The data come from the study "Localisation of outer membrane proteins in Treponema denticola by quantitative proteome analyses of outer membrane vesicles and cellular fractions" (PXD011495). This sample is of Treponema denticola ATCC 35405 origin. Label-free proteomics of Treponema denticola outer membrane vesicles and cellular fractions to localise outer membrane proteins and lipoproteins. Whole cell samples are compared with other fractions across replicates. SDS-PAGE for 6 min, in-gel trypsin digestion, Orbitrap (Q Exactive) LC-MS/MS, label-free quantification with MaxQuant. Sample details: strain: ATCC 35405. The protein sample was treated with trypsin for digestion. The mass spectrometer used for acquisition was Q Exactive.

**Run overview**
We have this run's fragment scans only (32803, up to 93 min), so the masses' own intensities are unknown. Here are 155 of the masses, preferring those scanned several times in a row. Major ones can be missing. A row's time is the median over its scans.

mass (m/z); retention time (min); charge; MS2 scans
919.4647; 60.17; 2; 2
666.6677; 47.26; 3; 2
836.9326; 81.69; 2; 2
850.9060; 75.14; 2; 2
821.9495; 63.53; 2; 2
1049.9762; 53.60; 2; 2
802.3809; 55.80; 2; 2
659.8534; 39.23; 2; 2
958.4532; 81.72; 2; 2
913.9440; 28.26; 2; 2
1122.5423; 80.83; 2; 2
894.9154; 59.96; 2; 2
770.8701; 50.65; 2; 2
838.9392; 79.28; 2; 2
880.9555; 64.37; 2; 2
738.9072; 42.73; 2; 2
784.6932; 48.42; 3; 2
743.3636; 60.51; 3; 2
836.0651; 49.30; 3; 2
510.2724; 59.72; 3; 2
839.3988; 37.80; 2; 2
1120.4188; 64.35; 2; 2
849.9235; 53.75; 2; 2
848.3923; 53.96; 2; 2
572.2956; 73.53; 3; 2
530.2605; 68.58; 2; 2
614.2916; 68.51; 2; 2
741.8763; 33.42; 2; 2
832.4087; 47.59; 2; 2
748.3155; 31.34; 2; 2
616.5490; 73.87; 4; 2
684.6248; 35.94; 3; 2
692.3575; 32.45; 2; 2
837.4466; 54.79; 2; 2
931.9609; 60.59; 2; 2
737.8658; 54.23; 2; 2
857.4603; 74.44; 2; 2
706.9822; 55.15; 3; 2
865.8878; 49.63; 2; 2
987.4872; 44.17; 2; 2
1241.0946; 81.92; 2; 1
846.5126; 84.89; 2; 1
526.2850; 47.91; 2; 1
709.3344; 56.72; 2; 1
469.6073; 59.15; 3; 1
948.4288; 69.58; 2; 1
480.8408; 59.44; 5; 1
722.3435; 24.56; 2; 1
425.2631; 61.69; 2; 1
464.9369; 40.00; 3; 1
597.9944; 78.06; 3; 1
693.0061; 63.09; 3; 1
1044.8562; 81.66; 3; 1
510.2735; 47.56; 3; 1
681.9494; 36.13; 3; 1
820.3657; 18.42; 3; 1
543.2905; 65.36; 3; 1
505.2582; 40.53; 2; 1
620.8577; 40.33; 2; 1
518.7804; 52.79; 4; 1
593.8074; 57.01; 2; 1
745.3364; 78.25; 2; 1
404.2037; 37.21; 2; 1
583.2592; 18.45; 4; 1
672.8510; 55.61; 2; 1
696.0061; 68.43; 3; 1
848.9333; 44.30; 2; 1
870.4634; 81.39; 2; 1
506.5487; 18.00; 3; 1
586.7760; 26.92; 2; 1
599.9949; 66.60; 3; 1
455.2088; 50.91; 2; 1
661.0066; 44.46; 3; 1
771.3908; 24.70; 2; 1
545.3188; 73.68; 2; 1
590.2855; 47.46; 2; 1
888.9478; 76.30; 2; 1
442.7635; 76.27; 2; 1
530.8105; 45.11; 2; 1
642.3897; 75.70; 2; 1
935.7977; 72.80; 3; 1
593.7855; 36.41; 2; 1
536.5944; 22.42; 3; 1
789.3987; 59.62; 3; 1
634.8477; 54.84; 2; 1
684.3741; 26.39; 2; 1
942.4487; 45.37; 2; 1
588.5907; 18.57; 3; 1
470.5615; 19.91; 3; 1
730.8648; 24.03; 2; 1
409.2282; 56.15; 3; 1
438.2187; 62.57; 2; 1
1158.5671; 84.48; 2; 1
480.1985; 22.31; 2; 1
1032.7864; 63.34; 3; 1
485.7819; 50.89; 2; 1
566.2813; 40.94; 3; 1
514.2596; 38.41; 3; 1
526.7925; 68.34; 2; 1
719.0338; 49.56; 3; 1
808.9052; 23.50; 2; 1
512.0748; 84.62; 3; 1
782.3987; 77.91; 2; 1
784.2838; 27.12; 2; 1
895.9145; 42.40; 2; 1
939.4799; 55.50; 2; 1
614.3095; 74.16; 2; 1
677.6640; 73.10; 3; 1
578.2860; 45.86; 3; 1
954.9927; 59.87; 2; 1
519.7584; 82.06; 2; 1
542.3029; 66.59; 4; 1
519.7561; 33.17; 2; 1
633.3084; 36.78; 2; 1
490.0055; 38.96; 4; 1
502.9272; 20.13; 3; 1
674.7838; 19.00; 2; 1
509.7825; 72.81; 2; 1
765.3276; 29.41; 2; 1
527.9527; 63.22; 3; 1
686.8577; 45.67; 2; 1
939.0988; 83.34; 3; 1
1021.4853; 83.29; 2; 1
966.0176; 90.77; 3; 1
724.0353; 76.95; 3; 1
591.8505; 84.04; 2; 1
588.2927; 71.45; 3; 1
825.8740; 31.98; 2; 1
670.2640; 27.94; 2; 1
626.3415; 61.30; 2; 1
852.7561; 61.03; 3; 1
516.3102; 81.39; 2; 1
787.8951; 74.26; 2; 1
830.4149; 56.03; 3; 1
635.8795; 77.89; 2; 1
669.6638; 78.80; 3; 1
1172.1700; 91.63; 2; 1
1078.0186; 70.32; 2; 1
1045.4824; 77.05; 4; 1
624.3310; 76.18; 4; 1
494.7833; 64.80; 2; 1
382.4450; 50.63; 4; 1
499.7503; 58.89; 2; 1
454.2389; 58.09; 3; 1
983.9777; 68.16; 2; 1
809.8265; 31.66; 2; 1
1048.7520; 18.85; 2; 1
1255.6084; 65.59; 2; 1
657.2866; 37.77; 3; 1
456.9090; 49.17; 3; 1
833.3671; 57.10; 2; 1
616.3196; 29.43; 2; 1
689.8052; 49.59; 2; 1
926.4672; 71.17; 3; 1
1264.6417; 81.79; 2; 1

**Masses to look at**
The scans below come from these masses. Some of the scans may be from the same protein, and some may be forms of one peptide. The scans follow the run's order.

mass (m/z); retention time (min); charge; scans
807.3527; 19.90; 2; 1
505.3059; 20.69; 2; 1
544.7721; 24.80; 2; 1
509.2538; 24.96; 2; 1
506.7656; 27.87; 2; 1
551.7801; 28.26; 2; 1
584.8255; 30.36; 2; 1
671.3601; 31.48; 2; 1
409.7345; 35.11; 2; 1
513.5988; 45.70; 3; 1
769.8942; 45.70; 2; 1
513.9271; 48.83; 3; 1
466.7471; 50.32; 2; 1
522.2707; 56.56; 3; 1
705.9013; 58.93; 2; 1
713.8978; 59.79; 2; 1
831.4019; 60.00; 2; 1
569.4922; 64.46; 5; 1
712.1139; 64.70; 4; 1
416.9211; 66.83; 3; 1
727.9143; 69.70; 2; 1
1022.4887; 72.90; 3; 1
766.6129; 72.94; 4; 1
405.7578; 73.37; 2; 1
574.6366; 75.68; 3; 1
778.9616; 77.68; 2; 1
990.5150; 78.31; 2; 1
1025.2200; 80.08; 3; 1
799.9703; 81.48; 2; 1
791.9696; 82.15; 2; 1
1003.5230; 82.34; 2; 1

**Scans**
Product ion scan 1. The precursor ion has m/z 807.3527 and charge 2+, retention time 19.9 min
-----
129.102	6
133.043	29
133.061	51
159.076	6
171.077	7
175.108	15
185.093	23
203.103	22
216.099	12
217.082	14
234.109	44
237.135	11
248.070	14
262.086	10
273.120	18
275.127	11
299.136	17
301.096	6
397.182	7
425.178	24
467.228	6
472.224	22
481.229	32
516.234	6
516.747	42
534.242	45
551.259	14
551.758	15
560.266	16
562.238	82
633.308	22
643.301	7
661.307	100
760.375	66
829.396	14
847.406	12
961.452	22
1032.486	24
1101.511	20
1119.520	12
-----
Leading candidate: ASEHHVVSNASC[+57.0215]TTN [high]
Protein: Glyceraldehyde-3-phosphate dehydrogenase (gap, Q73MM0)
Peak identities: 133.061 = y1, 234.109 = y2, 159.076 = b2, 425.178 = b4, 562.238 = b5, 661.307 = b6, 760.375 = b7, 847.406 = b8, 961.452 = b9, 481.229 = b9^2+, 1032.486 = b10, 516.747 = b10^2+, 1119.520 = b11, 560.266 = b11^2+, 216.099 = y2-H2O, 217.082 = y2-NH3, 643.301 = b6-H2O, 829.396 = b8-H2O, 472.224 = b9-H2O^2+, 1101.511 = b11-H2O, 551.259 = b11-H2O^2+, 397.182 = a4, 534.242 = a5, 633.308 = a6, 175.108 = int. TT-CO, 185.093 = int. TT-H2O, 203.103 = int. TT, 237.135 = int. HV, 248.070 = int. SC[+57.0215], 262.086 = int. C[+57.0215]T, 273.120 = int. SNA, 275.127 = int. HH, 133.043 = imm. C(cam), 551.758 = b11-H2O^2+ iso1

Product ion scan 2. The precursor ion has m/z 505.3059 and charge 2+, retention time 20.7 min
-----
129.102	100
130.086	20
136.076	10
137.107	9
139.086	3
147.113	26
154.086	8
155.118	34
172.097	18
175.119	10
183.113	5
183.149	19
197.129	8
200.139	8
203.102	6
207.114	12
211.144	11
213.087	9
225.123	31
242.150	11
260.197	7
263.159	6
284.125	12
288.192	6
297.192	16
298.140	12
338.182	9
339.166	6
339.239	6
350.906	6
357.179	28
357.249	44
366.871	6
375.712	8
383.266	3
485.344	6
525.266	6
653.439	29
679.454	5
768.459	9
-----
Leading candidate: [+26.0157]-SKDPAKPIK [fairly high]
Protein: Glyceraldehyde-3-phosphate dehydrogenase (gap, Q73MM0)
Peak identities: 147.113 = y1, 260.197 = y2, 357.249 = y3, 485.344 = y4, 653.439 = y6, 768.459 = y7, 242.150 = b2, 357.179 = b3, 525.266 = b5, 375.712 = b7^2+, 129.102 = y1-H2O, 130.086 = y1-NH3, 339.239 = y3-H2O, 225.123 = b2-NH3, 339.166 = b3-H2O, 284.125 = int. DPA, 297.192 = int. PAK

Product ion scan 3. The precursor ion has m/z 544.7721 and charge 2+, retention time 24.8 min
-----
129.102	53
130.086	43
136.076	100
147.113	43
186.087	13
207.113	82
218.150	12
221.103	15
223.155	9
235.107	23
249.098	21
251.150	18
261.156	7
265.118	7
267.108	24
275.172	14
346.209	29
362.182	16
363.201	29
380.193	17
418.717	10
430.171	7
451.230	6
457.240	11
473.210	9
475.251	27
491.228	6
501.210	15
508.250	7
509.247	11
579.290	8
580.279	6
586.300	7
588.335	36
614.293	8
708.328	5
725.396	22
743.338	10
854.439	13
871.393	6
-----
Leading candidate: AYEHLEAGAK [high]
Protein: Glyceraldehyde-3-phosphate dehydrogenase (gap, Q73MM0)
Peak identities: 147.113 = y1, 218.150 = y2, 275.172 = y3, 346.209 = y4, 475.251 = y5, 588.335 = y6, 725.396 = y7, 363.201 = y7^2+, 854.439 = y8, 235.107 = b2, 501.210 = b4, 614.293 = b5, 743.338 = b6, 871.393 = b8, 129.102 = y1-H2O, 130.086 = y1-NH3, 457.240 = y5-H2O, 418.717 = y8-H2O^2+, 207.113 = a2, 586.300 = a5, 223.155 = int. HL-CO, 249.098 = int. EH-H2O, 251.150 = int. HL, 267.108 = int. EH, 362.182 = int. EHL-H2O, 380.193 = int. EHL, 430.171 = int. YEH, 451.230 = int. HLEA, 136.076 = imm. Y

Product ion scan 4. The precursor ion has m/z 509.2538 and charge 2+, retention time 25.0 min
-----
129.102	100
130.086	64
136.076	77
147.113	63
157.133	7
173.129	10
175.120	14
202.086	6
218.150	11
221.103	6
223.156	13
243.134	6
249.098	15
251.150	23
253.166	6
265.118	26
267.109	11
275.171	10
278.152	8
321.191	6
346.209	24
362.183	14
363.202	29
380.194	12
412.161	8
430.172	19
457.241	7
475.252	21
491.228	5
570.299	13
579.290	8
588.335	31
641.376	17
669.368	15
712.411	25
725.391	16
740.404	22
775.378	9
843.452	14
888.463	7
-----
Compared with scan 3, this peptide measures about 71.04 Da lighter. Recurring here: scan 3's y1, y2, y3, y4, y5, y6, y7 and y7^2+. Shifted by that mass: that scan's b4 to 430.172 (b3 here).
Leading candidate: YEHLEAGAK [high]
Protein: Glyceraldehyde-3-phosphate dehydrogenase (gap, Q73MM0)
Peak identities: 147.113 = y1, 218.150 = y2, 275.171 = y3, 346.209 = y4, 475.252 = y5, 588.335 = y6, 725.391 = y7, 363.202 = y7^2+, 430.172 = b3, 129.102 = y1-H2O, 130.086 = y1-NH3, 457.241 = y5-H2O, 412.161 = b3-H2O, 265.118 = a2, 223.156 = int. HL-CO, 243.134 = int. LE, 249.098 = int. EH-H2O, 251.150 = int. HL, 267.109 = int. EH, 362.183 = int. EHL-H2O, 380.194 = int. EHL, 136.076 = imm. Y

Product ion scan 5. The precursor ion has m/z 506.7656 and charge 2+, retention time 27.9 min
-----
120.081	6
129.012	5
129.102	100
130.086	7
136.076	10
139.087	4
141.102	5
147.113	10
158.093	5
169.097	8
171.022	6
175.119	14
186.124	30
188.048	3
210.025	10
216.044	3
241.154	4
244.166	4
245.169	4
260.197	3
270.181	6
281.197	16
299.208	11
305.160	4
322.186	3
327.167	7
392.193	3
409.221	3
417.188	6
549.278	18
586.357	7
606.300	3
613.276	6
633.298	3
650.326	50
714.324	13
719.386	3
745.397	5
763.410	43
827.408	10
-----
Leading candidate: GKLTGM[+15.9949]SFR [high]
Protein: Glyceraldehyde-3-phosphate dehydrogenase (gap, Q73MM0)
Peak identities: 175.119 = y1, 322.186 = y2, 409.221 = y3, 613.276 = y5, 714.324 = y6, 827.408 = y7, 186.124 = b2, 299.208 = b3, 158.093 = y1-NH3, 305.160 = y2-NH3, 392.193 = y3-NH3, 549.278 = y5-CH4SO, 650.326 = y6-CH4SO, 763.410 = y7-CH4SO, 169.097 = b2-NH3, 281.197 = b3-H2O, 120.081 = imm. F

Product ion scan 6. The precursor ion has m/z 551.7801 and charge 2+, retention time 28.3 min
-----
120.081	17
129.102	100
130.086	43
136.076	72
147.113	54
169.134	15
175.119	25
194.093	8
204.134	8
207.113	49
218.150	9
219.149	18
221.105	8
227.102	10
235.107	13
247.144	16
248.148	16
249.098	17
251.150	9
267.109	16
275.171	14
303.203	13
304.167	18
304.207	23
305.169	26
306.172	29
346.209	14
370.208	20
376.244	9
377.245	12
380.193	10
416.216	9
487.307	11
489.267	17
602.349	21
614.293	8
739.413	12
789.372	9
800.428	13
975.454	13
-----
Relative to scan 3, the neutral mass is about 14.02 Da heavier. Shared peaks include that scan's b2, b5, y1, y2, y3 and y4. Moved by the same mass, divided by the ion's charge: scan 3's y5 to 489.267, y6 to 602.349, y7 to 739.413, y7^2+ to 370.208.
Leading candidate: AYEHLE[+14.0157]AGAK [fairly high]
Protein: Glyceraldehyde-3-phosphate dehydrogenase (gap, Q73MM0)
Peak identities: 147.113 = y1, 218.150 = y2, 275.171 = y3, 346.209 = y4, 489.267 = y5, 602.349 = y6, 739.413 = y7, 370.208 = y7^2+, 235.107 = b2, 614.293 = b5, 129.102 = y1-H2O, 130.086 = y1-NH3, 207.113 = a2, 249.098 = int. EH-H2O, 251.150 = int. HL, 267.109 = int. EH, 380.193 = int. EHL, 136.076 = imm. Y

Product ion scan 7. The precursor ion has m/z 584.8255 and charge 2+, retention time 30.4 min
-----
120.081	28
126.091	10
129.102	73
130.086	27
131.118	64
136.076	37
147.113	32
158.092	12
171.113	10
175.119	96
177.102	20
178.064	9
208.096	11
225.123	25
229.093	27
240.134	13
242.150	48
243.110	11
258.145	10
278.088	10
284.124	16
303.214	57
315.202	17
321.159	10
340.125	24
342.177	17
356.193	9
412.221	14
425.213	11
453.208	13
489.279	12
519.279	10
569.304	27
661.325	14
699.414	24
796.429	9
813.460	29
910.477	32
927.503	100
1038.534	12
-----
Leading candidate: LQNNLPGEKR [high]
Protein: Glyceraldehyde-3-phosphate dehydrogenase (gap, Q73MM0)
Peak identities: 175.119 = y1, 303.214 = y2, 489.279 = y4, 699.414 = y6, 813.460 = y7, 927.503 = y8, 242.150 = b2, 356.193 = b3, 158.092 = y1-NH3, 569.304 = y5-NH3, 796.429 = y7-NH3, 910.477 = y8-NH3, 1038.534 = y9-NH3, 519.279 = y9-H2O^2+, 225.123 = b2-NH3, 453.208 = b4-NH3, 229.093 = int. NN, 240.134 = int. EK-H2O, 243.110 = int. QN, 258.145 = int. EK, 284.124 = int. PGE, 342.177 = int. NNL, 412.221 = int. PGEK

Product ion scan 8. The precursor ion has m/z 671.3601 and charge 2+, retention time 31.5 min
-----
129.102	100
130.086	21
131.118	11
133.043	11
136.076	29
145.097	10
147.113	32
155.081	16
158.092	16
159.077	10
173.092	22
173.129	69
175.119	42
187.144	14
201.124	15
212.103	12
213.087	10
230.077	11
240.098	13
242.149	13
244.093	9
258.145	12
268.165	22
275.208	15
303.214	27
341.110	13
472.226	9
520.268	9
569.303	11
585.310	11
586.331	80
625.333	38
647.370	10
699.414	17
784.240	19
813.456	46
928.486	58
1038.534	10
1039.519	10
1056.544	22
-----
Against scan 7, this peptide measures about 173.07 Da heavier. Recurring here: that scan's y1, y2, y6 and y7.
Leading candidate: ATLQN[+0.9840]NLPGEKR [high]
Protein: Glyceraldehyde-3-phosphate dehydrogenase (gap, Q73MM0)
Peak identities: 175.119 = y1, 303.214 = y2, 586.331 = y5, 699.414 = y6, 813.456 = y7, 928.486 = y8, 1056.544 = y9, 173.092 = b2, 158.092 = y1-NH3, 569.303 = y5-NH3, 1038.534 = y9-H2O, 155.081 = b2-H2O, 268.165 = b3-H2O, 145.097 = a2, 230.077 = int. N[+0.9840]N, 242.149 = int. LQ, 244.093 = int. QN[+0.9840], 258.145 = int. EK

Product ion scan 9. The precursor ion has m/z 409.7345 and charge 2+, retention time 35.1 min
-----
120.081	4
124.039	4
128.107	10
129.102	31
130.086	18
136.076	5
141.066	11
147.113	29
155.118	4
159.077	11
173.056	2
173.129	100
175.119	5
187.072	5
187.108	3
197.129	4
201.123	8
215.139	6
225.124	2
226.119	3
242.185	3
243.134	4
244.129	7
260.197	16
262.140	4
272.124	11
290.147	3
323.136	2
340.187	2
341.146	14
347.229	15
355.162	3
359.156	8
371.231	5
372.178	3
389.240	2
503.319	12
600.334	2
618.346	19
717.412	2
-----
Leading candidate: TVDGVSLK [high]
Protein: Glyceraldehyde-3-phosphate dehydrogenase (gap, Q73MM0)
Peak identities: 147.113 = y1, 260.197 = y2, 347.229 = y3, 503.319 = y5, 618.346 = y6, 717.412 = y7, 201.123 = b2, 129.102 = y1-H2O, 130.086 = y1-NH3, 242.185 = y2-H2O, 215.139 = y4-NH3^2+, 600.334 = y6-H2O, 355.162 = b4-H2O, 173.129 = a2, 173.056 = int. DG, 187.108 = int. VS, 226.119 = int. GVS-H2O, 244.129 = int. GVS, 272.124 = int. VDG, 359.156 = int. DGVS

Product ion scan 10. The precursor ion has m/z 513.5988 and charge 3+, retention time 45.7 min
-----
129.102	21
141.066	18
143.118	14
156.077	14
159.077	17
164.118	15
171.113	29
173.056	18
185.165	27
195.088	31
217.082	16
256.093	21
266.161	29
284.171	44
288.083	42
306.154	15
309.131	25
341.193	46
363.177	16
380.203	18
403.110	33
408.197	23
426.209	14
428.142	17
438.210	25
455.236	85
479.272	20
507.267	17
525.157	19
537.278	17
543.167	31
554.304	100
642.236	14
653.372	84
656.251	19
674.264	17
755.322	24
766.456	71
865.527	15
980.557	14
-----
Leading candidate: IGTDGDDVLVVNGHK [high]
Protein: Glyceraldehyde-3-phosphate dehydrogenase (gap, Q73MM0)
Peak identities: 284.171 = y2, 341.193 = y3, 455.236 = y4, 554.304 = y5, 653.372 = y6, 766.456 = y7, 865.527 = y8, 980.557 = y9, 171.113 = b2, 674.264 = b7, 129.102 = y1-H2O, 266.161 = y2-H2O, 438.210 = y4-NH3, 537.278 = y5-NH3, 656.251 = b7-H2O, 755.322 = b8-H2O, 143.118 = a2, 141.066 = int. GT-H2O, 159.077 = int. GT, 173.056 = int. DG, 195.088 = int. GH, 217.082 = int. TD, 288.083 = int. DGD, 309.131 = int. NGH, 403.110 = int. DGDD, 408.197 = int. VNGH

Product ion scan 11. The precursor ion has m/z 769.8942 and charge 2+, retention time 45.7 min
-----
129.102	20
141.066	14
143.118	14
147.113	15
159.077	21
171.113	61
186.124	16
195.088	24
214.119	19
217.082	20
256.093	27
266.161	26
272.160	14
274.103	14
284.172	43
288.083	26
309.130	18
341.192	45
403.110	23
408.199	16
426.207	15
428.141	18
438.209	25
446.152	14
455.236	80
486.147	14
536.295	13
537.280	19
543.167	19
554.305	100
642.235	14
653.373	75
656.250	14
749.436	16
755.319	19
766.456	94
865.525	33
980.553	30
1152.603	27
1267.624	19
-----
The same neutral mass as scan 10, in a different charge state and at about the same time. Recurring here: scan 10's y2, y3, y4, y5, y6, y7, y8 and y9.
Leading candidate: IGTDGDDVLVVNGHK [high]
Protein: Glyceraldehyde-3-phosphate dehydrogenase (gap, Q73MM0)
Peak identities: 147.113 = y1, 284.172 = y2, 341.192 = y3, 455.236 = y4, 554.305 = y5, 653.373 = y6, 766.456 = y7, 865.525 = y8, 980.553 = y9, 1152.603 = y11, 1267.624 = y12, 171.113 = b2, 272.160 = b3, 129.102 = y1-H2O, 266.161 = y2-H2O, 438.209 = y4-NH3, 537.280 = y5-NH3, 749.436 = y7-NH3, 656.250 = b7-H2O, 755.319 = b8-H2O, 143.118 = a2, 141.066 = int. GT-H2O, 159.077 = int. GT, 186.124 = int. VN-CO, 195.088 = int. GH, 214.119 = int. VN, 217.082 = int. TD, 256.093 = int. GTD-H2O, 274.103 = int. GTD, 288.083 = int. DGD, 309.130 = int. NGH, 403.110 = int. DGDD, 408.199 = int. VNGH

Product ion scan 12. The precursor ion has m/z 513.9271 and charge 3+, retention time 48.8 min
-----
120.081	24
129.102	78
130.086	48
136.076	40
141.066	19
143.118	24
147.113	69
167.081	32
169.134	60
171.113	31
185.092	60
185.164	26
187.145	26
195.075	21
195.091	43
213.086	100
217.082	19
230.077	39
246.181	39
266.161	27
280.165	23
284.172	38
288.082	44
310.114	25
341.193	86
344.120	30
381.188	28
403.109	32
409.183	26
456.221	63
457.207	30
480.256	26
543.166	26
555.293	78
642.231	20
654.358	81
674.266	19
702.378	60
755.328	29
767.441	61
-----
Relative to scan 10, this peptide measures about 0.98 Da heavier. Shared peaks include scan 10's b2, b7, y2 and y3. Shifted by that mass: that scan's y4 to 456.221, y5 to 555.293, y6 to 654.358, y7 to 767.441.
Leading candidate: IGTDGDDVLVVN[+0.9840]GHK [high]
Protein: Glyceraldehyde-3-phosphate dehydrogenase (gap, Q73MM0)
Peak identities: 147.113 = y1, 284.172 = y2, 341.193 = y3, 456.221 = y4, 555.293 = y5, 654.358 = y6, 767.441 = y7, 171.113 = b2, 674.266 = b7, 129.102 = y1-H2O, 130.086 = y1-NH3, 266.161 = y2-H2O, 755.328 = b8-H2O, 143.118 = a2, 288.082 = int. DGD, 310.114 = int. N[+0.9840]GH, 403.109 = int. DGDD, 409.183 = int. VN[+0.9840]GH

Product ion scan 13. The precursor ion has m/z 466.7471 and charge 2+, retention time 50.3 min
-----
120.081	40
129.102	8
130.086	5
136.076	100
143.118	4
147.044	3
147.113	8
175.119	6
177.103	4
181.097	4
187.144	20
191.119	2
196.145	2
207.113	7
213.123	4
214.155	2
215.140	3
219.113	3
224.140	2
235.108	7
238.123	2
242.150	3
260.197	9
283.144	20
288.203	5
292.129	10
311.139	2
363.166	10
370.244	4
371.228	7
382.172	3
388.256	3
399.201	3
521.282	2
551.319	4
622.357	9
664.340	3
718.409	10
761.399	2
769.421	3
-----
Leading candidate: YFAYQLK [high]
Protein: Glyceraldehyde-3-phosphate dehydrogenase (gap, Q73MM0)
Peak identities: 147.113 = y1, 260.197 = y2, 388.256 = y3, 551.319 = y4, 622.357 = y5, 769.421 = y6, 311.139 = b2, 382.172 = b3, 129.102 = y1-H2O, 130.086 = y1-NH3, 370.244 = y3-H2O, 371.228 = y3-NH3, 283.144 = a2, 191.119 = int. FA-CO, 207.113 = int. AY-CO, 214.155 = int. QL-CO, 219.113 = int. FA, 235.108 = int. AY, 242.150 = int. QL, 292.129 = int. YQ, 363.166 = int. AYQ, 120.081 = imm. F, 136.076 = imm. Y

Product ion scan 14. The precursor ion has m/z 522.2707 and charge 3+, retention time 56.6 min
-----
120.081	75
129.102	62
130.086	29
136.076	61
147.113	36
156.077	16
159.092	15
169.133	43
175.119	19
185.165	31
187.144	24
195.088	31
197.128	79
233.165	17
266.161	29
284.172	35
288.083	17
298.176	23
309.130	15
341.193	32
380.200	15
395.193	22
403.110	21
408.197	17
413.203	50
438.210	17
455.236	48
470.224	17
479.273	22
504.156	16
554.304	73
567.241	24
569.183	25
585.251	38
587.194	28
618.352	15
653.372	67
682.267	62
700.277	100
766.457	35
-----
Relative to scan 10, the neutral mass is about 26.02 Da heavier. The peaks in common include scan 10's y2, y3, y4, y5, y6 and y7. Shifted by that mass: scan 10's b2 to 197.128, b7 to 700.277.
Leading candidate: [+26.0157]-IGTDGDDVLVVNGHK [fairly high]
Protein: Glyceraldehyde-3-phosphate dehydrogenase (gap, Q73MM0)
Peak identities: 147.113 = y1, 284.172 = y2, 341.193 = y3, 455.236 = y4, 554.304 = y5, 653.372 = y6, 766.457 = y7, 197.128 = b2, 298.176 = b3, 413.203 = b4, 470.224 = b5, 585.251 = b6, 700.277 = b7, 129.102 = y1-H2O, 130.086 = y1-NH3, 266.161 = y2-H2O, 438.210 = y4-NH3, 395.193 = b4-H2O, 567.241 = b6-H2O, 682.267 = b7-H2O, 169.133 = a2, 195.088 = int. GH, 288.083 = int. DGD, 309.130 = int. NGH, 403.110 = int. DGDD, 408.197 = int. VNGH

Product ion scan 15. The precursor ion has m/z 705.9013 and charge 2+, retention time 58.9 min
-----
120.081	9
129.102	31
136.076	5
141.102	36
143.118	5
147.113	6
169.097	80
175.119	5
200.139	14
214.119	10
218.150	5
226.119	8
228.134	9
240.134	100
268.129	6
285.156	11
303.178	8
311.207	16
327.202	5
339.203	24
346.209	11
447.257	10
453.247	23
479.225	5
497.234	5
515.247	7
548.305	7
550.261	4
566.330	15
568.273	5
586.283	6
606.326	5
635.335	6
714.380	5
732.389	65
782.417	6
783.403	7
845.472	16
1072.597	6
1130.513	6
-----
Leading candidate: [+26.0157]-AAAVNIIPSTTGAAK [fairly high]
Protein: Glyceraldehyde-3-phosphate dehydrogenase (gap, Q73MM0)
Peak identities: 147.113 = y1, 218.150 = y2, 346.209 = y4, 447.257 = y5, 548.305 = y6, 635.335 = y7, 732.389 = y8, 845.472 = y9, 1072.597 = y11, 169.097 = b2, 240.134 = b3, 339.203 = b4, 453.247 = b5, 566.330 = b6, 129.102 = y1-H2O, 200.139 = y2-H2O, 714.380 = y8-H2O, 141.102 = a2, 311.207 = a4, 214.119 = int. VN, 228.134 = int. NI, 285.156 = int. AVN, 327.202 = int. VNI, 515.247 = int. PSTTGA

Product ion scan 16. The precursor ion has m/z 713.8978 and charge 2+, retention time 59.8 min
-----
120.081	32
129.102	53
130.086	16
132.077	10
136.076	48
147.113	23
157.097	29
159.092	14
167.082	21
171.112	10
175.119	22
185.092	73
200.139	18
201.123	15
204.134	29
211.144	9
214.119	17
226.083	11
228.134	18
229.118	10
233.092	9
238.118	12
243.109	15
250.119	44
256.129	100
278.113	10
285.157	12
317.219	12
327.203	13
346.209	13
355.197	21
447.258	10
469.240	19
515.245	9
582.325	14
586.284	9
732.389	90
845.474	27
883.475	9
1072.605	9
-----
Compared with scan 15, this peptide measures about 15.99 Da heavier. Shared peaks include that scan's y1, y4, y5, y8, y9 and y11. Moved by the same mass: scan 15's b2 to 185.092, b3 to 256.129, b4 to 355.197, b5 to 469.240, b6 to 582.325.
Leading candidate: [+42.0106]-AAAVNIIPSTTGAAK [fairly high]
Protein: Glyceraldehyde-3-phosphate dehydrogenase (gap, Q73MM0)
Peak identities: 147.113 = y1, 346.209 = y4, 447.258 = y5, 732.389 = y8, 845.474 = y9, 1072.605 = y11, 185.092 = b2, 256.129 = b3, 355.197 = b4, 469.240 = b5, 582.325 = b6, 129.102 = y1-H2O, 130.086 = y1-NH3, 200.139 = y2-H2O, 201.123 = y2-NH3, 167.082 = b2-H2O, 238.118 = b3-H2O, 157.097 = a2, 228.134 = a3, 327.203 = a4, 171.112 = int. AV, 211.144 = int. IP, 214.119 = int. VN, 285.157 = int. AVN, 515.245 = int. PSTTGA

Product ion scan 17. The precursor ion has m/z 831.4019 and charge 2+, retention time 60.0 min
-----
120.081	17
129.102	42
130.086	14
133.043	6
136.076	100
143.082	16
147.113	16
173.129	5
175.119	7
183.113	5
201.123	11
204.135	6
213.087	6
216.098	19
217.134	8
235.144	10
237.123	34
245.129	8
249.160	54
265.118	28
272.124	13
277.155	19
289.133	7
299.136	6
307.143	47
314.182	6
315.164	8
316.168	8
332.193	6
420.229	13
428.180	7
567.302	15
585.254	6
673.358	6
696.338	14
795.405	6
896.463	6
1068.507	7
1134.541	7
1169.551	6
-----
Leading candidate: not identified

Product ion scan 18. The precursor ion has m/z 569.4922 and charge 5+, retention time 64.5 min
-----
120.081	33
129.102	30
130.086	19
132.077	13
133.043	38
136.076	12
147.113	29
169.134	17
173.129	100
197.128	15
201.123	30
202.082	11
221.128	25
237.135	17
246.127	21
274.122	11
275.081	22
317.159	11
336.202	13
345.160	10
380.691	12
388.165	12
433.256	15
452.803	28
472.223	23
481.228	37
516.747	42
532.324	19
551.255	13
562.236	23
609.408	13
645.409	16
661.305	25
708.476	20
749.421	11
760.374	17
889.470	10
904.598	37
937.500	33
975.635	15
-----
Compared with scan 1, this peptide measures about 1229.73 Da heavier. Recurring here: scan 1's b5, b6, b7, b9^2+ and b10^2+.
Leading candidate: ASEHHVVSNASC[+57.0215]TTNC[+57.0215]LAPVVHVLLK [fairly high]
Protein: Glyceraldehyde-3-phosphate dehydrogenase (gap, Q73MM0)
Peak identities: 147.113 = y1, 609.408 = y5, 708.476 = y6, 904.598 = y8, 452.803 = y8^2+, 975.635 = y9, 562.236 = b5, 661.305 = b6, 760.374 = b7, 380.691 = b7^2+, 481.228 = b9^2+, 516.747 = b10^2+, 129.102 = y1-H2O, 130.086 = y1-NH3, 472.223 = b9-H2O^2+, 551.255 = b11-H2O^2+, 336.202 = int. HVV, 345.160 = int. C[+57.0215]LA, 388.165 = int. NC[+57.0215]L, 433.256 = int. PVVH, 532.324 = int. PVVHV, 645.409 = int. PVVHVL, 133.043 = imm. C(cam)

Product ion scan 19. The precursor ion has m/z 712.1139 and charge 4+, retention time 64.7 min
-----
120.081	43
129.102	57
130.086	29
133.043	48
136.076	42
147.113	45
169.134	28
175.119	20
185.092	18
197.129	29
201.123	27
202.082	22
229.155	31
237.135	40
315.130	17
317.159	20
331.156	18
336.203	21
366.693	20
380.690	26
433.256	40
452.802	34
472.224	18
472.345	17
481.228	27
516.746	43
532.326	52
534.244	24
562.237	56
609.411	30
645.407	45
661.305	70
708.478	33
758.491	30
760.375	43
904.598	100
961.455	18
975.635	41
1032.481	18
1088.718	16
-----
Leading candidate: ASEHHVVSNASC[+57.0215]TTNC[+57.0215]LAPVVHVLLK selected as M+2 [fairly high]
Protein: Glyceraldehyde-3-phosphate dehydrogenase (gap, Q73MM0)
Peak identities: 147.113 = y1, 472.345 = y4, 609.411 = y5, 708.478 = y6, 904.598 = y8, 452.802 = y8^2+, 975.635 = y9, 1088.718 = y10, 562.237 = b5, 661.305 = b6, 331.156 = b6^2+, 760.375 = b7, 380.690 = b7^2+, 961.455 = b9, 481.228 = b9^2+, 1032.481 = b10, 516.746 = b10^2+, 129.102 = y1-H2O, 130.086 = y1-NH3, 472.224 = b9-H2O^2+, 534.244 = a5, 169.134 = int. PV-CO, 197.129 = int. PV, 202.082 = int. SN, 237.135 = int. HV, 336.203 = int. HVV, 433.256 = int. PVVH, 532.326 = int. PVVHV, 645.407 = int. PVVHVL, 133.043 = imm. C(cam)

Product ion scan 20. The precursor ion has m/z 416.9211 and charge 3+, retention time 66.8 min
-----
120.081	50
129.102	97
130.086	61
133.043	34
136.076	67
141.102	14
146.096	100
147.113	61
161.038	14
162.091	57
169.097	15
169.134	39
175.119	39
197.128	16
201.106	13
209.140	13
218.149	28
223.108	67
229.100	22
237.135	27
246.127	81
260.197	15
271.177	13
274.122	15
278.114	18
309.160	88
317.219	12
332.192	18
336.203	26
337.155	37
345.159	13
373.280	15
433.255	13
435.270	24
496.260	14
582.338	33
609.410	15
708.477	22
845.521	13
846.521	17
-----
Compared with scan 18, this peptide measures about 1594.68 Da lighter. Shared peaks include scan 18's y1, y5 and y6.
Leading candidate: C[+57.0215]LAPVVHVLLK [high]
Protein: Glyceraldehyde-3-phosphate dehydrogenase (gap, Q73MM0)
Peak identities: 147.113 = y1, 260.197 = y2, 373.280 = y3, 609.410 = y5, 708.477 = y6, 274.122 = b2, 345.159 = b3, 129.102 = y1-H2O, 130.086 = y1-NH3, 133.043 = a1, 246.127 = a2, 336.203 = int. VVH, 433.255 = int. PVVH, 435.270 = int. VVHV

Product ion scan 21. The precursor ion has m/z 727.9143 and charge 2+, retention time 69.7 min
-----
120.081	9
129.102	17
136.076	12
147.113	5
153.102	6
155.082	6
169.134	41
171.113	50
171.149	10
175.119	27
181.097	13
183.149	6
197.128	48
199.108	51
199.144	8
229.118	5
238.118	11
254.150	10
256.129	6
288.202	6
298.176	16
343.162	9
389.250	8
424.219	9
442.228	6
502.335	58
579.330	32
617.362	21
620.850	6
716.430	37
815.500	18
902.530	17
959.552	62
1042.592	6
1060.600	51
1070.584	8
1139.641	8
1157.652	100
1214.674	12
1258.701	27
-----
Leading candidate: VPTPTGSVVDLTIR [high]
Protein: Glyceraldehyde-3-phosphate dehydrogenase (gap, Q73MM0)
Peak identities: 175.119 = y1, 288.202 = y2, 389.250 = y3, 502.335 = y4, 617.362 = y5, 716.430 = y6, 815.500 = y7, 902.530 = y8, 959.552 = y9, 1060.600 = y10, 1157.652 = y11, 579.330 = y11^2+, 1258.701 = y12, 197.128 = b2, 298.176 = b3, 1042.592 = y10-H2O, 1139.641 = y11-H2O, 620.850 = y12-H2O^2+, 169.134 = a2, 171.113 = int. PT-CO, 171.149 = int. VV-CO, 181.097 = int. PT-H2O, 199.108 = int. PT, 199.144 = int. VV, 229.118 = int. DL, 238.118 = int. PTG-H2O, 256.129 = int. PTG, 343.162 = int. PTGS, 442.228 = int. PTGSV

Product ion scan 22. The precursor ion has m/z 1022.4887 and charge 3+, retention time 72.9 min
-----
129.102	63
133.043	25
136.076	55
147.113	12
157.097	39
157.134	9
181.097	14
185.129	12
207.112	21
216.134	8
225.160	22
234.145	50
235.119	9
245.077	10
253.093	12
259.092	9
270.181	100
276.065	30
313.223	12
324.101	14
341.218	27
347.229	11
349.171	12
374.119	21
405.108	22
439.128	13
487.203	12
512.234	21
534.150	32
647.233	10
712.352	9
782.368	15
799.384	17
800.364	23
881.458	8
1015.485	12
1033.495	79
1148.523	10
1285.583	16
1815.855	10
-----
Leading candidate: GVLAYC[+57.0215]DEEIVSTDIIHDPHSSIYDSK selected as M+2 [fairly high]
Protein: Glyceraldehyde-3-phosphate dehydrogenase (gap, Q73MM0)
Peak identities: 147.113 = y1, 234.145 = y2, 349.171 = y3, 512.234 = y4, 712.352 = y6, 799.384 = y7, 1033.495 = y9, 1148.523 = y10, 1285.583 = y11, 157.097 = b2, 270.181 = b3, 341.218 = b4, 216.134 = y2-H2O, 1015.485 = y9-H2O, 129.102 = a2, 313.223 = a4, 157.134 = int. LA-CO, 185.129 = int. LA, 235.119 = int. PH, 245.077 = int. DE, 253.093 = int. HD, 259.092 = int. EE, 276.065 = int. C[+57.0215]D, 324.101 = int. YC[+57.0215], 374.119 = int. DEE, 405.108 = int. C[+57.0215]DE, 439.128 = int. YC[+57.0215]D, 487.203 = int. DEEI, 534.150 = int. C[+57.0215]DEE, 133.043 = imm. C(cam), 136.076 = imm. Y

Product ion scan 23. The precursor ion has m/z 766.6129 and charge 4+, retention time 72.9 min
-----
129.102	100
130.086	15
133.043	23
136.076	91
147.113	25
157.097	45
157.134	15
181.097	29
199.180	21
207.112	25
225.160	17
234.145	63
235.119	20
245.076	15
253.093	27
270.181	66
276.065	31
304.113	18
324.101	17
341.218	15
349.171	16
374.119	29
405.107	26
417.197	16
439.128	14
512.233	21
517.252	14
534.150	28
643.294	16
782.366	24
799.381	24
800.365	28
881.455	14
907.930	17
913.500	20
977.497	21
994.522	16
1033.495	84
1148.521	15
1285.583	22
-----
Leading candidate: GVLAYC[+57.0215]DEEIVSTDIIHDPHSSIYDSK [fairly high]
Protein: Glyceraldehyde-3-phosphate dehydrogenase (gap, Q73MM0)
Peak identities: 147.113 = y1, 234.145 = y2, 349.171 = y3, 512.233 = y4, 799.381 = y7, 1033.495 = y9, 517.252 = y9^2+, 1148.521 = y10, 1285.583 = y11, 643.294 = y11^2+, 907.930 = y16^2+, 157.097 = b2, 270.181 = b3, 341.218 = b4, 130.086 = y1-NH3, 129.102 = a2, 235.119 = int. PH, 245.076 = int. DE, 253.093 = int. HD, 276.065 = int. C[+57.0215]D, 304.113 = int. STD, 324.101 = int. YC[+57.0215], 374.119 = int. DEE, 405.107 = int. C[+57.0215]DE, 417.197 = int. STDI, 439.128 = int. YC[+57.0215]D, 534.150 = int. C[+57.0215]DEE, 133.043 = imm. C(cam), 136.076 = imm. Y

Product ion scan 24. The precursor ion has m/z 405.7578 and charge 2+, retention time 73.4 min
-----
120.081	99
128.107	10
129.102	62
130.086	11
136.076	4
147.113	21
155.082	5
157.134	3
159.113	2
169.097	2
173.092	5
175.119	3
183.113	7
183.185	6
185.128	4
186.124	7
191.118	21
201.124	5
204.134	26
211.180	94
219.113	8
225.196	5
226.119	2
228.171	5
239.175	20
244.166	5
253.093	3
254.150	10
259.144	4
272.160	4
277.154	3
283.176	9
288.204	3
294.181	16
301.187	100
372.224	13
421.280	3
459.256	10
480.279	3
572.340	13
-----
Leading candidate: [+26.0157]-VIISAPGK [fairly high]
Protein: Glyceraldehyde-3-phosphate dehydrogenase (gap, Q73MM0)
Peak identities: 147.113 = y1, 204.134 = y2, 301.187 = y3, 372.224 = y4, 459.256 = y5, 572.340 = y6, 239.175 = b2, 129.102 = y1-H2O, 130.086 = y1-NH3, 186.124 = y2-H2O, 283.176 = y3-H2O, 421.280 = b4-H2O, 211.180 = a2, 155.082 = int. PG, 169.097 = int. AP, 183.113 = int. IS-H2O, 201.124 = int. IS, 226.119 = int. APG, 254.150 = int. ISA-H2O, 272.160 = int. ISA

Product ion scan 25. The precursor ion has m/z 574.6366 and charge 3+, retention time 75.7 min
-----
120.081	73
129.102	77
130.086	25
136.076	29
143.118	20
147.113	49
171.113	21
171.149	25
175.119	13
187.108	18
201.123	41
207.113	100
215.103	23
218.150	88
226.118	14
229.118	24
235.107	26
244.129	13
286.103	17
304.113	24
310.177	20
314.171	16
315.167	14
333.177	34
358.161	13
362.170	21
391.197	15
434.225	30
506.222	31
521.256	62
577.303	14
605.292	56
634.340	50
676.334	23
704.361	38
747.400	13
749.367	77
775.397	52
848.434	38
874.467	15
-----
Leading candidate: DKFDVVAVVDLSTDAK [high]
Protein: Glyceraldehyde-3-phosphate dehydrogenase (gap, Q73MM0)
Peak identities: 147.113 = y1, 218.150 = y2, 333.177 = y3, 434.225 = y4, 521.256 = y5, 634.340 = y6, 749.367 = y7, 848.434 = y8, 244.129 = b2, 391.197 = b3, 506.222 = b4, 605.292 = b5, 704.361 = b6, 775.397 = b7, 874.467 = b8, 129.102 = y1-H2O, 130.086 = y1-NH3, 201.123 = y2-NH3, 315.167 = y3-H2O, 226.118 = b2-H2O, 747.400 = a7, 143.118 = int. VA-CO, 171.113 = int. VA, 187.108 = int. DV-CO, 215.103 = int. DV, 229.118 = int. DL, 286.103 = int. STD-H2O, 304.113 = int. STD, 314.171 = int. DVV, 362.170 = int. FDV, 120.081 = imm. F

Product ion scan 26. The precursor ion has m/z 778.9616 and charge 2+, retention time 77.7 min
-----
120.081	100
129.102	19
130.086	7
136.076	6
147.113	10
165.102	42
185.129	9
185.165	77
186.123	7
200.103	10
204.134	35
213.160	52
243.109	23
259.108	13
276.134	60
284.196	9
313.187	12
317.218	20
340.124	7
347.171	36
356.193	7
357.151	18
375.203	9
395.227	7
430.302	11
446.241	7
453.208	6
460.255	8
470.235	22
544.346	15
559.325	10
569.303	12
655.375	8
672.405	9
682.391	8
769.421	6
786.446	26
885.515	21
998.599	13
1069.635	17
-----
Leading candidate: LVFQALVNQNLLGK [high]
Protein: Glyceraldehyde-3-phosphate dehydrogenase (gap, Q73MM0)
Peak identities: 147.113 = y1, 204.134 = y2, 317.218 = y3, 430.302 = y4, 544.346 = y5, 786.446 = y7, 998.599 = y9, 1069.635 = y10, 213.160 = b2, 559.325 = b5, 672.405 = b6, 885.515 = b8, 129.102 = y1-H2O, 130.086 = y1-NH3, 186.123 = y2-H2O, 769.421 = y7-NH3, 655.375 = b6-NH3, 185.165 = a2, 185.129 = int. AL, 200.103 = int. QA, 243.109 = int. NQ, 276.134 = int. FQ, 284.196 = int. ALV, 313.187 = int. QAL, 347.171 = int. FQA, 356.193 = int. QNL, 357.151 = int. NQN, 375.203 = int. VFQ, 446.241 = int. VFQA, 460.255 = int. FQAL, 470.235 = int. NQNL, 120.081 = imm. F

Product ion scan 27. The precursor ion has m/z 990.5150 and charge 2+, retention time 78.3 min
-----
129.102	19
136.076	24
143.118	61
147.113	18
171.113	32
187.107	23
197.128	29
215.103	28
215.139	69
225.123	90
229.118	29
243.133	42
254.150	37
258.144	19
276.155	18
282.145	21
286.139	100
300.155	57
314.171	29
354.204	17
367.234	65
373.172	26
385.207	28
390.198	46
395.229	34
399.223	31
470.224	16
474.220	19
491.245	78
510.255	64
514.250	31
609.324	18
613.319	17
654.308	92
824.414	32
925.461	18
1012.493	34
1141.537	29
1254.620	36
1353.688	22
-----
Leading candidate: ELGIDVVIESTGIYTNEK [high]
Protein: Glyceraldehyde-3-phosphate dehydrogenase (gap, Q73MM0)
Peak identities: 147.113 = y1, 276.155 = y2, 390.198 = y3, 491.245 = y4, 654.308 = y5, 824.414 = y7, 925.461 = y8, 1012.493 = y9, 1141.537 = y10, 1254.620 = y11, 1353.688 = y12, 243.133 = b2, 300.155 = b3, 129.102 = y1-H2O, 258.144 = y2-H2O, 373.172 = y3-NH3, 474.220 = y4-NH3, 225.123 = b2-H2O, 282.145 = b3-H2O, 395.229 = b4-H2O, 510.255 = b5-H2O, 609.324 = b6-H2O, 215.139 = a2, 143.118 = int. LG-CO, 171.113 = int. LG, 187.107 = int. DV-CO, 215.103 = int. DV, 229.118 = int. ID, 286.139 = int. GID, 314.171 = int. DVV, 385.207 = int. GIDV, 399.223 = int. LGID, 136.076 = imm. Y

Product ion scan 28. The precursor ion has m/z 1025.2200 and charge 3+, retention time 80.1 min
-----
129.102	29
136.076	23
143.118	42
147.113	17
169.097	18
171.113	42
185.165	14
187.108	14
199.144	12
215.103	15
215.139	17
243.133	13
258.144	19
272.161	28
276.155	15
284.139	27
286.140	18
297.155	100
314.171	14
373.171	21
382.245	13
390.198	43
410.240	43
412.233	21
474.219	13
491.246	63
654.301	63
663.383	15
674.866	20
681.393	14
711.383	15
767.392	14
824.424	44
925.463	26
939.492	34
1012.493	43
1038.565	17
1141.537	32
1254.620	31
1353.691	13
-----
Leading candidate: GLTPAQLPWKELGIDVVIESTGIYTNEK selected as M+2 [high]
Protein: Glyceraldehyde-3-phosphate dehydrogenase (gap, Q73MM0)
Peak identities: 147.113 = y1, 276.155 = y2, 390.198 = y3, 491.246 = y4, 767.392 = y6, 925.463 = y8, 1012.493 = y9, 1141.537 = y10, 1254.620 = y11, 1353.691 = y12, 171.113 = b2, 272.161 = b3, 681.393 = b7, 129.102 = y1-H2O, 258.144 = y2-H2O, 373.171 = y3-NH3, 474.219 = y4-NH3, 663.383 = b7-H2O, 143.118 = a2, 169.097 = int. PA, 187.108 = int. DV-CO, 199.144 = int. VV, 215.103 = int. DV, 215.139 = int. LT, 243.133 = int. EL, 284.139 = int. PW, 286.140 = int. GID, 297.155 = int. PAQ, 314.171 = int. DVV, 410.240 = int. PAQL, 412.233 = int. PWK, 711.383 = int. PWKELG, 136.076 = imm. Y

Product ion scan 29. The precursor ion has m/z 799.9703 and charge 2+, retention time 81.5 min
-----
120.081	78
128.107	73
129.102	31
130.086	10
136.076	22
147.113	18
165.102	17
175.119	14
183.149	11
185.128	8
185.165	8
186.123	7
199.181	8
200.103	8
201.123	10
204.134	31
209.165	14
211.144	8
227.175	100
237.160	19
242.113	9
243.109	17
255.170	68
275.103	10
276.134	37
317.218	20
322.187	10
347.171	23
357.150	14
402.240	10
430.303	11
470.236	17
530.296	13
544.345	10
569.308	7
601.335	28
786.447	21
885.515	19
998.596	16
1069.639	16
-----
Relative to scan 26, the neutral mass is about 42.02 Da heavier. Recurring here: scan 26's y1, y2, y3, y4, y5, y7, y9 and y10. Shifted by that mass: scan 26's b2 to 255.170, b5 to 601.335.
Leading candidate: [+42.0106]-LVFQALVNQNLLGK [fairly high]
Protein: Glyceraldehyde-3-phosphate dehydrogenase (gap, Q73MM0)
Peak identities: 147.113 = y1, 204.134 = y2, 317.218 = y3, 430.303 = y4, 544.345 = y5, 786.447 = y7, 885.515 = y8, 998.596 = y9, 1069.639 = y10, 255.170 = b2, 402.240 = b3, 530.296 = b4, 601.335 = b5, 129.102 = y1-H2O, 130.086 = y1-NH3, 186.123 = y2-H2O, 237.160 = b2-H2O, 128.107 = a1, 227.175 = a2, 185.128 = int. AL, 200.103 = int. QA, 243.109 = int. NQ, 276.134 = int. FQ, 347.171 = int. FQA, 357.150 = int. NQN, 470.236 = int. NQNL, 120.081 = imm. F

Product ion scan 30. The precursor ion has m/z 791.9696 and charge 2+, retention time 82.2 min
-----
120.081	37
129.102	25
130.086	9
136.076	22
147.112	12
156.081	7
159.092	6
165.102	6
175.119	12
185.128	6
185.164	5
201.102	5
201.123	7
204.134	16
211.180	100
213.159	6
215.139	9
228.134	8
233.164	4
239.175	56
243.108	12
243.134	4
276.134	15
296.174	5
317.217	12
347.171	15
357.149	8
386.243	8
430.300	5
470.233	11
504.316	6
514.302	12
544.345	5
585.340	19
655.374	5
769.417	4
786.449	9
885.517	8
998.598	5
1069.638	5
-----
Compared with scan 26, this peptide measures about 26.02 Da heavier. Recurring here: scan 26's y1, y2, y3, y4, y5, y7, y9 and y10. Shifted by that mass: scan 26's b2 to 239.175, b5 to 585.340.
Leading candidate: [+26.0157]-LVFQALVNQNLLGK [fairly high]
Protein: Glyceraldehyde-3-phosphate dehydrogenase (gap, Q73MM0)
Peak identities: 147.112 = y1, 204.134 = y2, 317.217 = y3, 430.300 = y4, 544.345 = y5, 786.449 = y7, 885.517 = y8, 998.598 = y9, 1069.638 = y10, 239.175 = b2, 386.243 = b3, 514.302 = b4, 585.340 = b5, 129.102 = y1-H2O, 130.086 = y1-NH3, 655.374 = y6-NH3, 769.417 = y7-NH3, 211.180 = a2, 185.128 = int. AL, 185.164 = int. LV-CO, 213.159 = int. LV, 228.134 = int. NL, 243.108 = int. NQ, 276.134 = int. FQ, 347.171 = int. FQA, 357.149 = int. NQN, 470.233 = int. NQNL, 120.081 = imm. F

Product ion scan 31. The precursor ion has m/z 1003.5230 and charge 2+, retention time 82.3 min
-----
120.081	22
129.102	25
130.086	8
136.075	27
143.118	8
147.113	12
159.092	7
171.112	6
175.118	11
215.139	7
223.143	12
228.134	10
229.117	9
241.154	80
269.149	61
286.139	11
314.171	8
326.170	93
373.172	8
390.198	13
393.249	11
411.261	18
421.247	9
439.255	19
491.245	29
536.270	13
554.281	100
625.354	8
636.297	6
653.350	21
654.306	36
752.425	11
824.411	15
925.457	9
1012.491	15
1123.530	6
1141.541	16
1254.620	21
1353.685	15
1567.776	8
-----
Against scan 27, the neutral mass is about 26.02 Da heavier. Recurring here: scan 27's y4, y5, y7, y8, y9, y10, y11 and y12. Moved by the same mass: that scan's b2 to 269.149, b3 to 326.170.
Leading candidate: [+26.0157]-ELGIDVVIESTGIYTNEK [fairly high]
Protein: Glyceraldehyde-3-phosphate dehydrogenase (gap, Q73MM0)
Peak identities: 147.113 = y1, 390.198 = y3, 491.245 = y4, 654.306 = y5, 824.411 = y7, 925.457 = y8, 1012.491 = y9, 1141.541 = y10, 1254.620 = y11, 1353.685 = y12, 1567.776 = y14, 269.149 = b2, 326.170 = b3, 439.255 = b4, 554.281 = b5, 653.350 = b6, 129.102 = y1-H2O, 130.086 = y1-NH3, 373.172 = y3-NH3, 636.297 = y5-H2O, 1123.530 = y10-H2O, 421.247 = b4-H2O, 536.270 = b5-H2O, 241.154 = a2, 411.261 = a4, 625.354 = a6, 143.118 = int. LG-CO, 171.112 = int. LG, 229.117 = int. ID, 286.139 = int. GID, 314.171 = int. DVV, 136.075 = imm. Y

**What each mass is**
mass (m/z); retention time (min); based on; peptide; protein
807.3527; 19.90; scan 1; ASEHHVVSNASC[+57.0215]TTN; gap
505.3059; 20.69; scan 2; [+26.0157]-SKDPAKPIK; gap
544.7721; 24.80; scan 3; AYEHLEAGAK; gap
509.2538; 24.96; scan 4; YEHLEAGAK; gap
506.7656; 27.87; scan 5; GKLTGM[+15.9949]SFR; gap
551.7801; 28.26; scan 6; AYEHLE[+14.0157]AGAK; gap
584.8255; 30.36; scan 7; LQNNLPGEKR; gap
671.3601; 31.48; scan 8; ATLQN[+0.9840]NLPGEKR; gap
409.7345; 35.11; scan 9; TVDGVSLK; gap
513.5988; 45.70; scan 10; IGTDGDDVLVVNGHK; gap
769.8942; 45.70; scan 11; IGTDGDDVLVVNGHK; gap
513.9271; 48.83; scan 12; IGTDGDDVLVVN[+0.9840]GHK; gap
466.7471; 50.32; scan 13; YFAYQLK; gap
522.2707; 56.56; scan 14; [+26.0157]-IGTDGDDVLVVNGHK; gap
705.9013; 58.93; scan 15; [+26.0157]-AAAVNIIPSTTGAAK; gap
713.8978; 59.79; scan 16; [+42.0106]-AAAVNIIPSTTGAAK; gap
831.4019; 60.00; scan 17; not assigned; -
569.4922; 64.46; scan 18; ASEHHVVSNASC[+57.0215]TTNC[+57.0215]LAPVVHVLLK; gap
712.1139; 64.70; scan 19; ASEHHVVSNASC[+57.0215]TTNC[+57.0215]LAPVVHVLLK selected as M+2; gap
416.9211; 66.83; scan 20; C[+57.0215]LAPVVHVLLK; gap
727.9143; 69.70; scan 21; VPTPTGSVVDLTIR; gap
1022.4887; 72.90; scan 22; GVLAYC[+57.0215]DEEIVSTDIIHDPHSSIYDSK selected as M+2; gap
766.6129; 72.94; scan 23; GVLAYC[+57.0215]DEEIVSTDIIHDPHSSIYDSK; gap
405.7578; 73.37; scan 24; [+26.0157]-VIISAPGK; gap
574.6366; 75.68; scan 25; DKFDVVAVVDLSTDAK; gap
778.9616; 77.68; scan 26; LVFQALVNQNLLGK; gap
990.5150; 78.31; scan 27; ELGIDVVIESTGIYTNEK; gap
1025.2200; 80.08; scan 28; GLTPAQLPWKELGIDVVIESTGIYTNEK selected as M+2; gap
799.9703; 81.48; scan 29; [+42.0106]-LVFQALVNQNLLGK; gap
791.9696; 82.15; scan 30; [+26.0157]-LVFQALVNQNLLGK; gap
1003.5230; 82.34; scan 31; [+26.0157]-ELGIDVVIESTGIYTNEK; gap

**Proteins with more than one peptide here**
- Scans 1, 2, 3, 4, 5, 6, 7, 8, 9, 10, 11, 12, 13, 14, 15, 16, 18, 19, 20, 21, 22, 23, 24, 25, 26, 27, 28, 29, 30 and 31: 20 peptides of Glyceraldehyde-3-phosphate dehydrogenase (gap, Q73MM0). These scans cover residues 14-50, 62-76, 84-121, 123-139, 152-177, 199-206, 213-227, 238-260 and 284-322 of its 349 residues.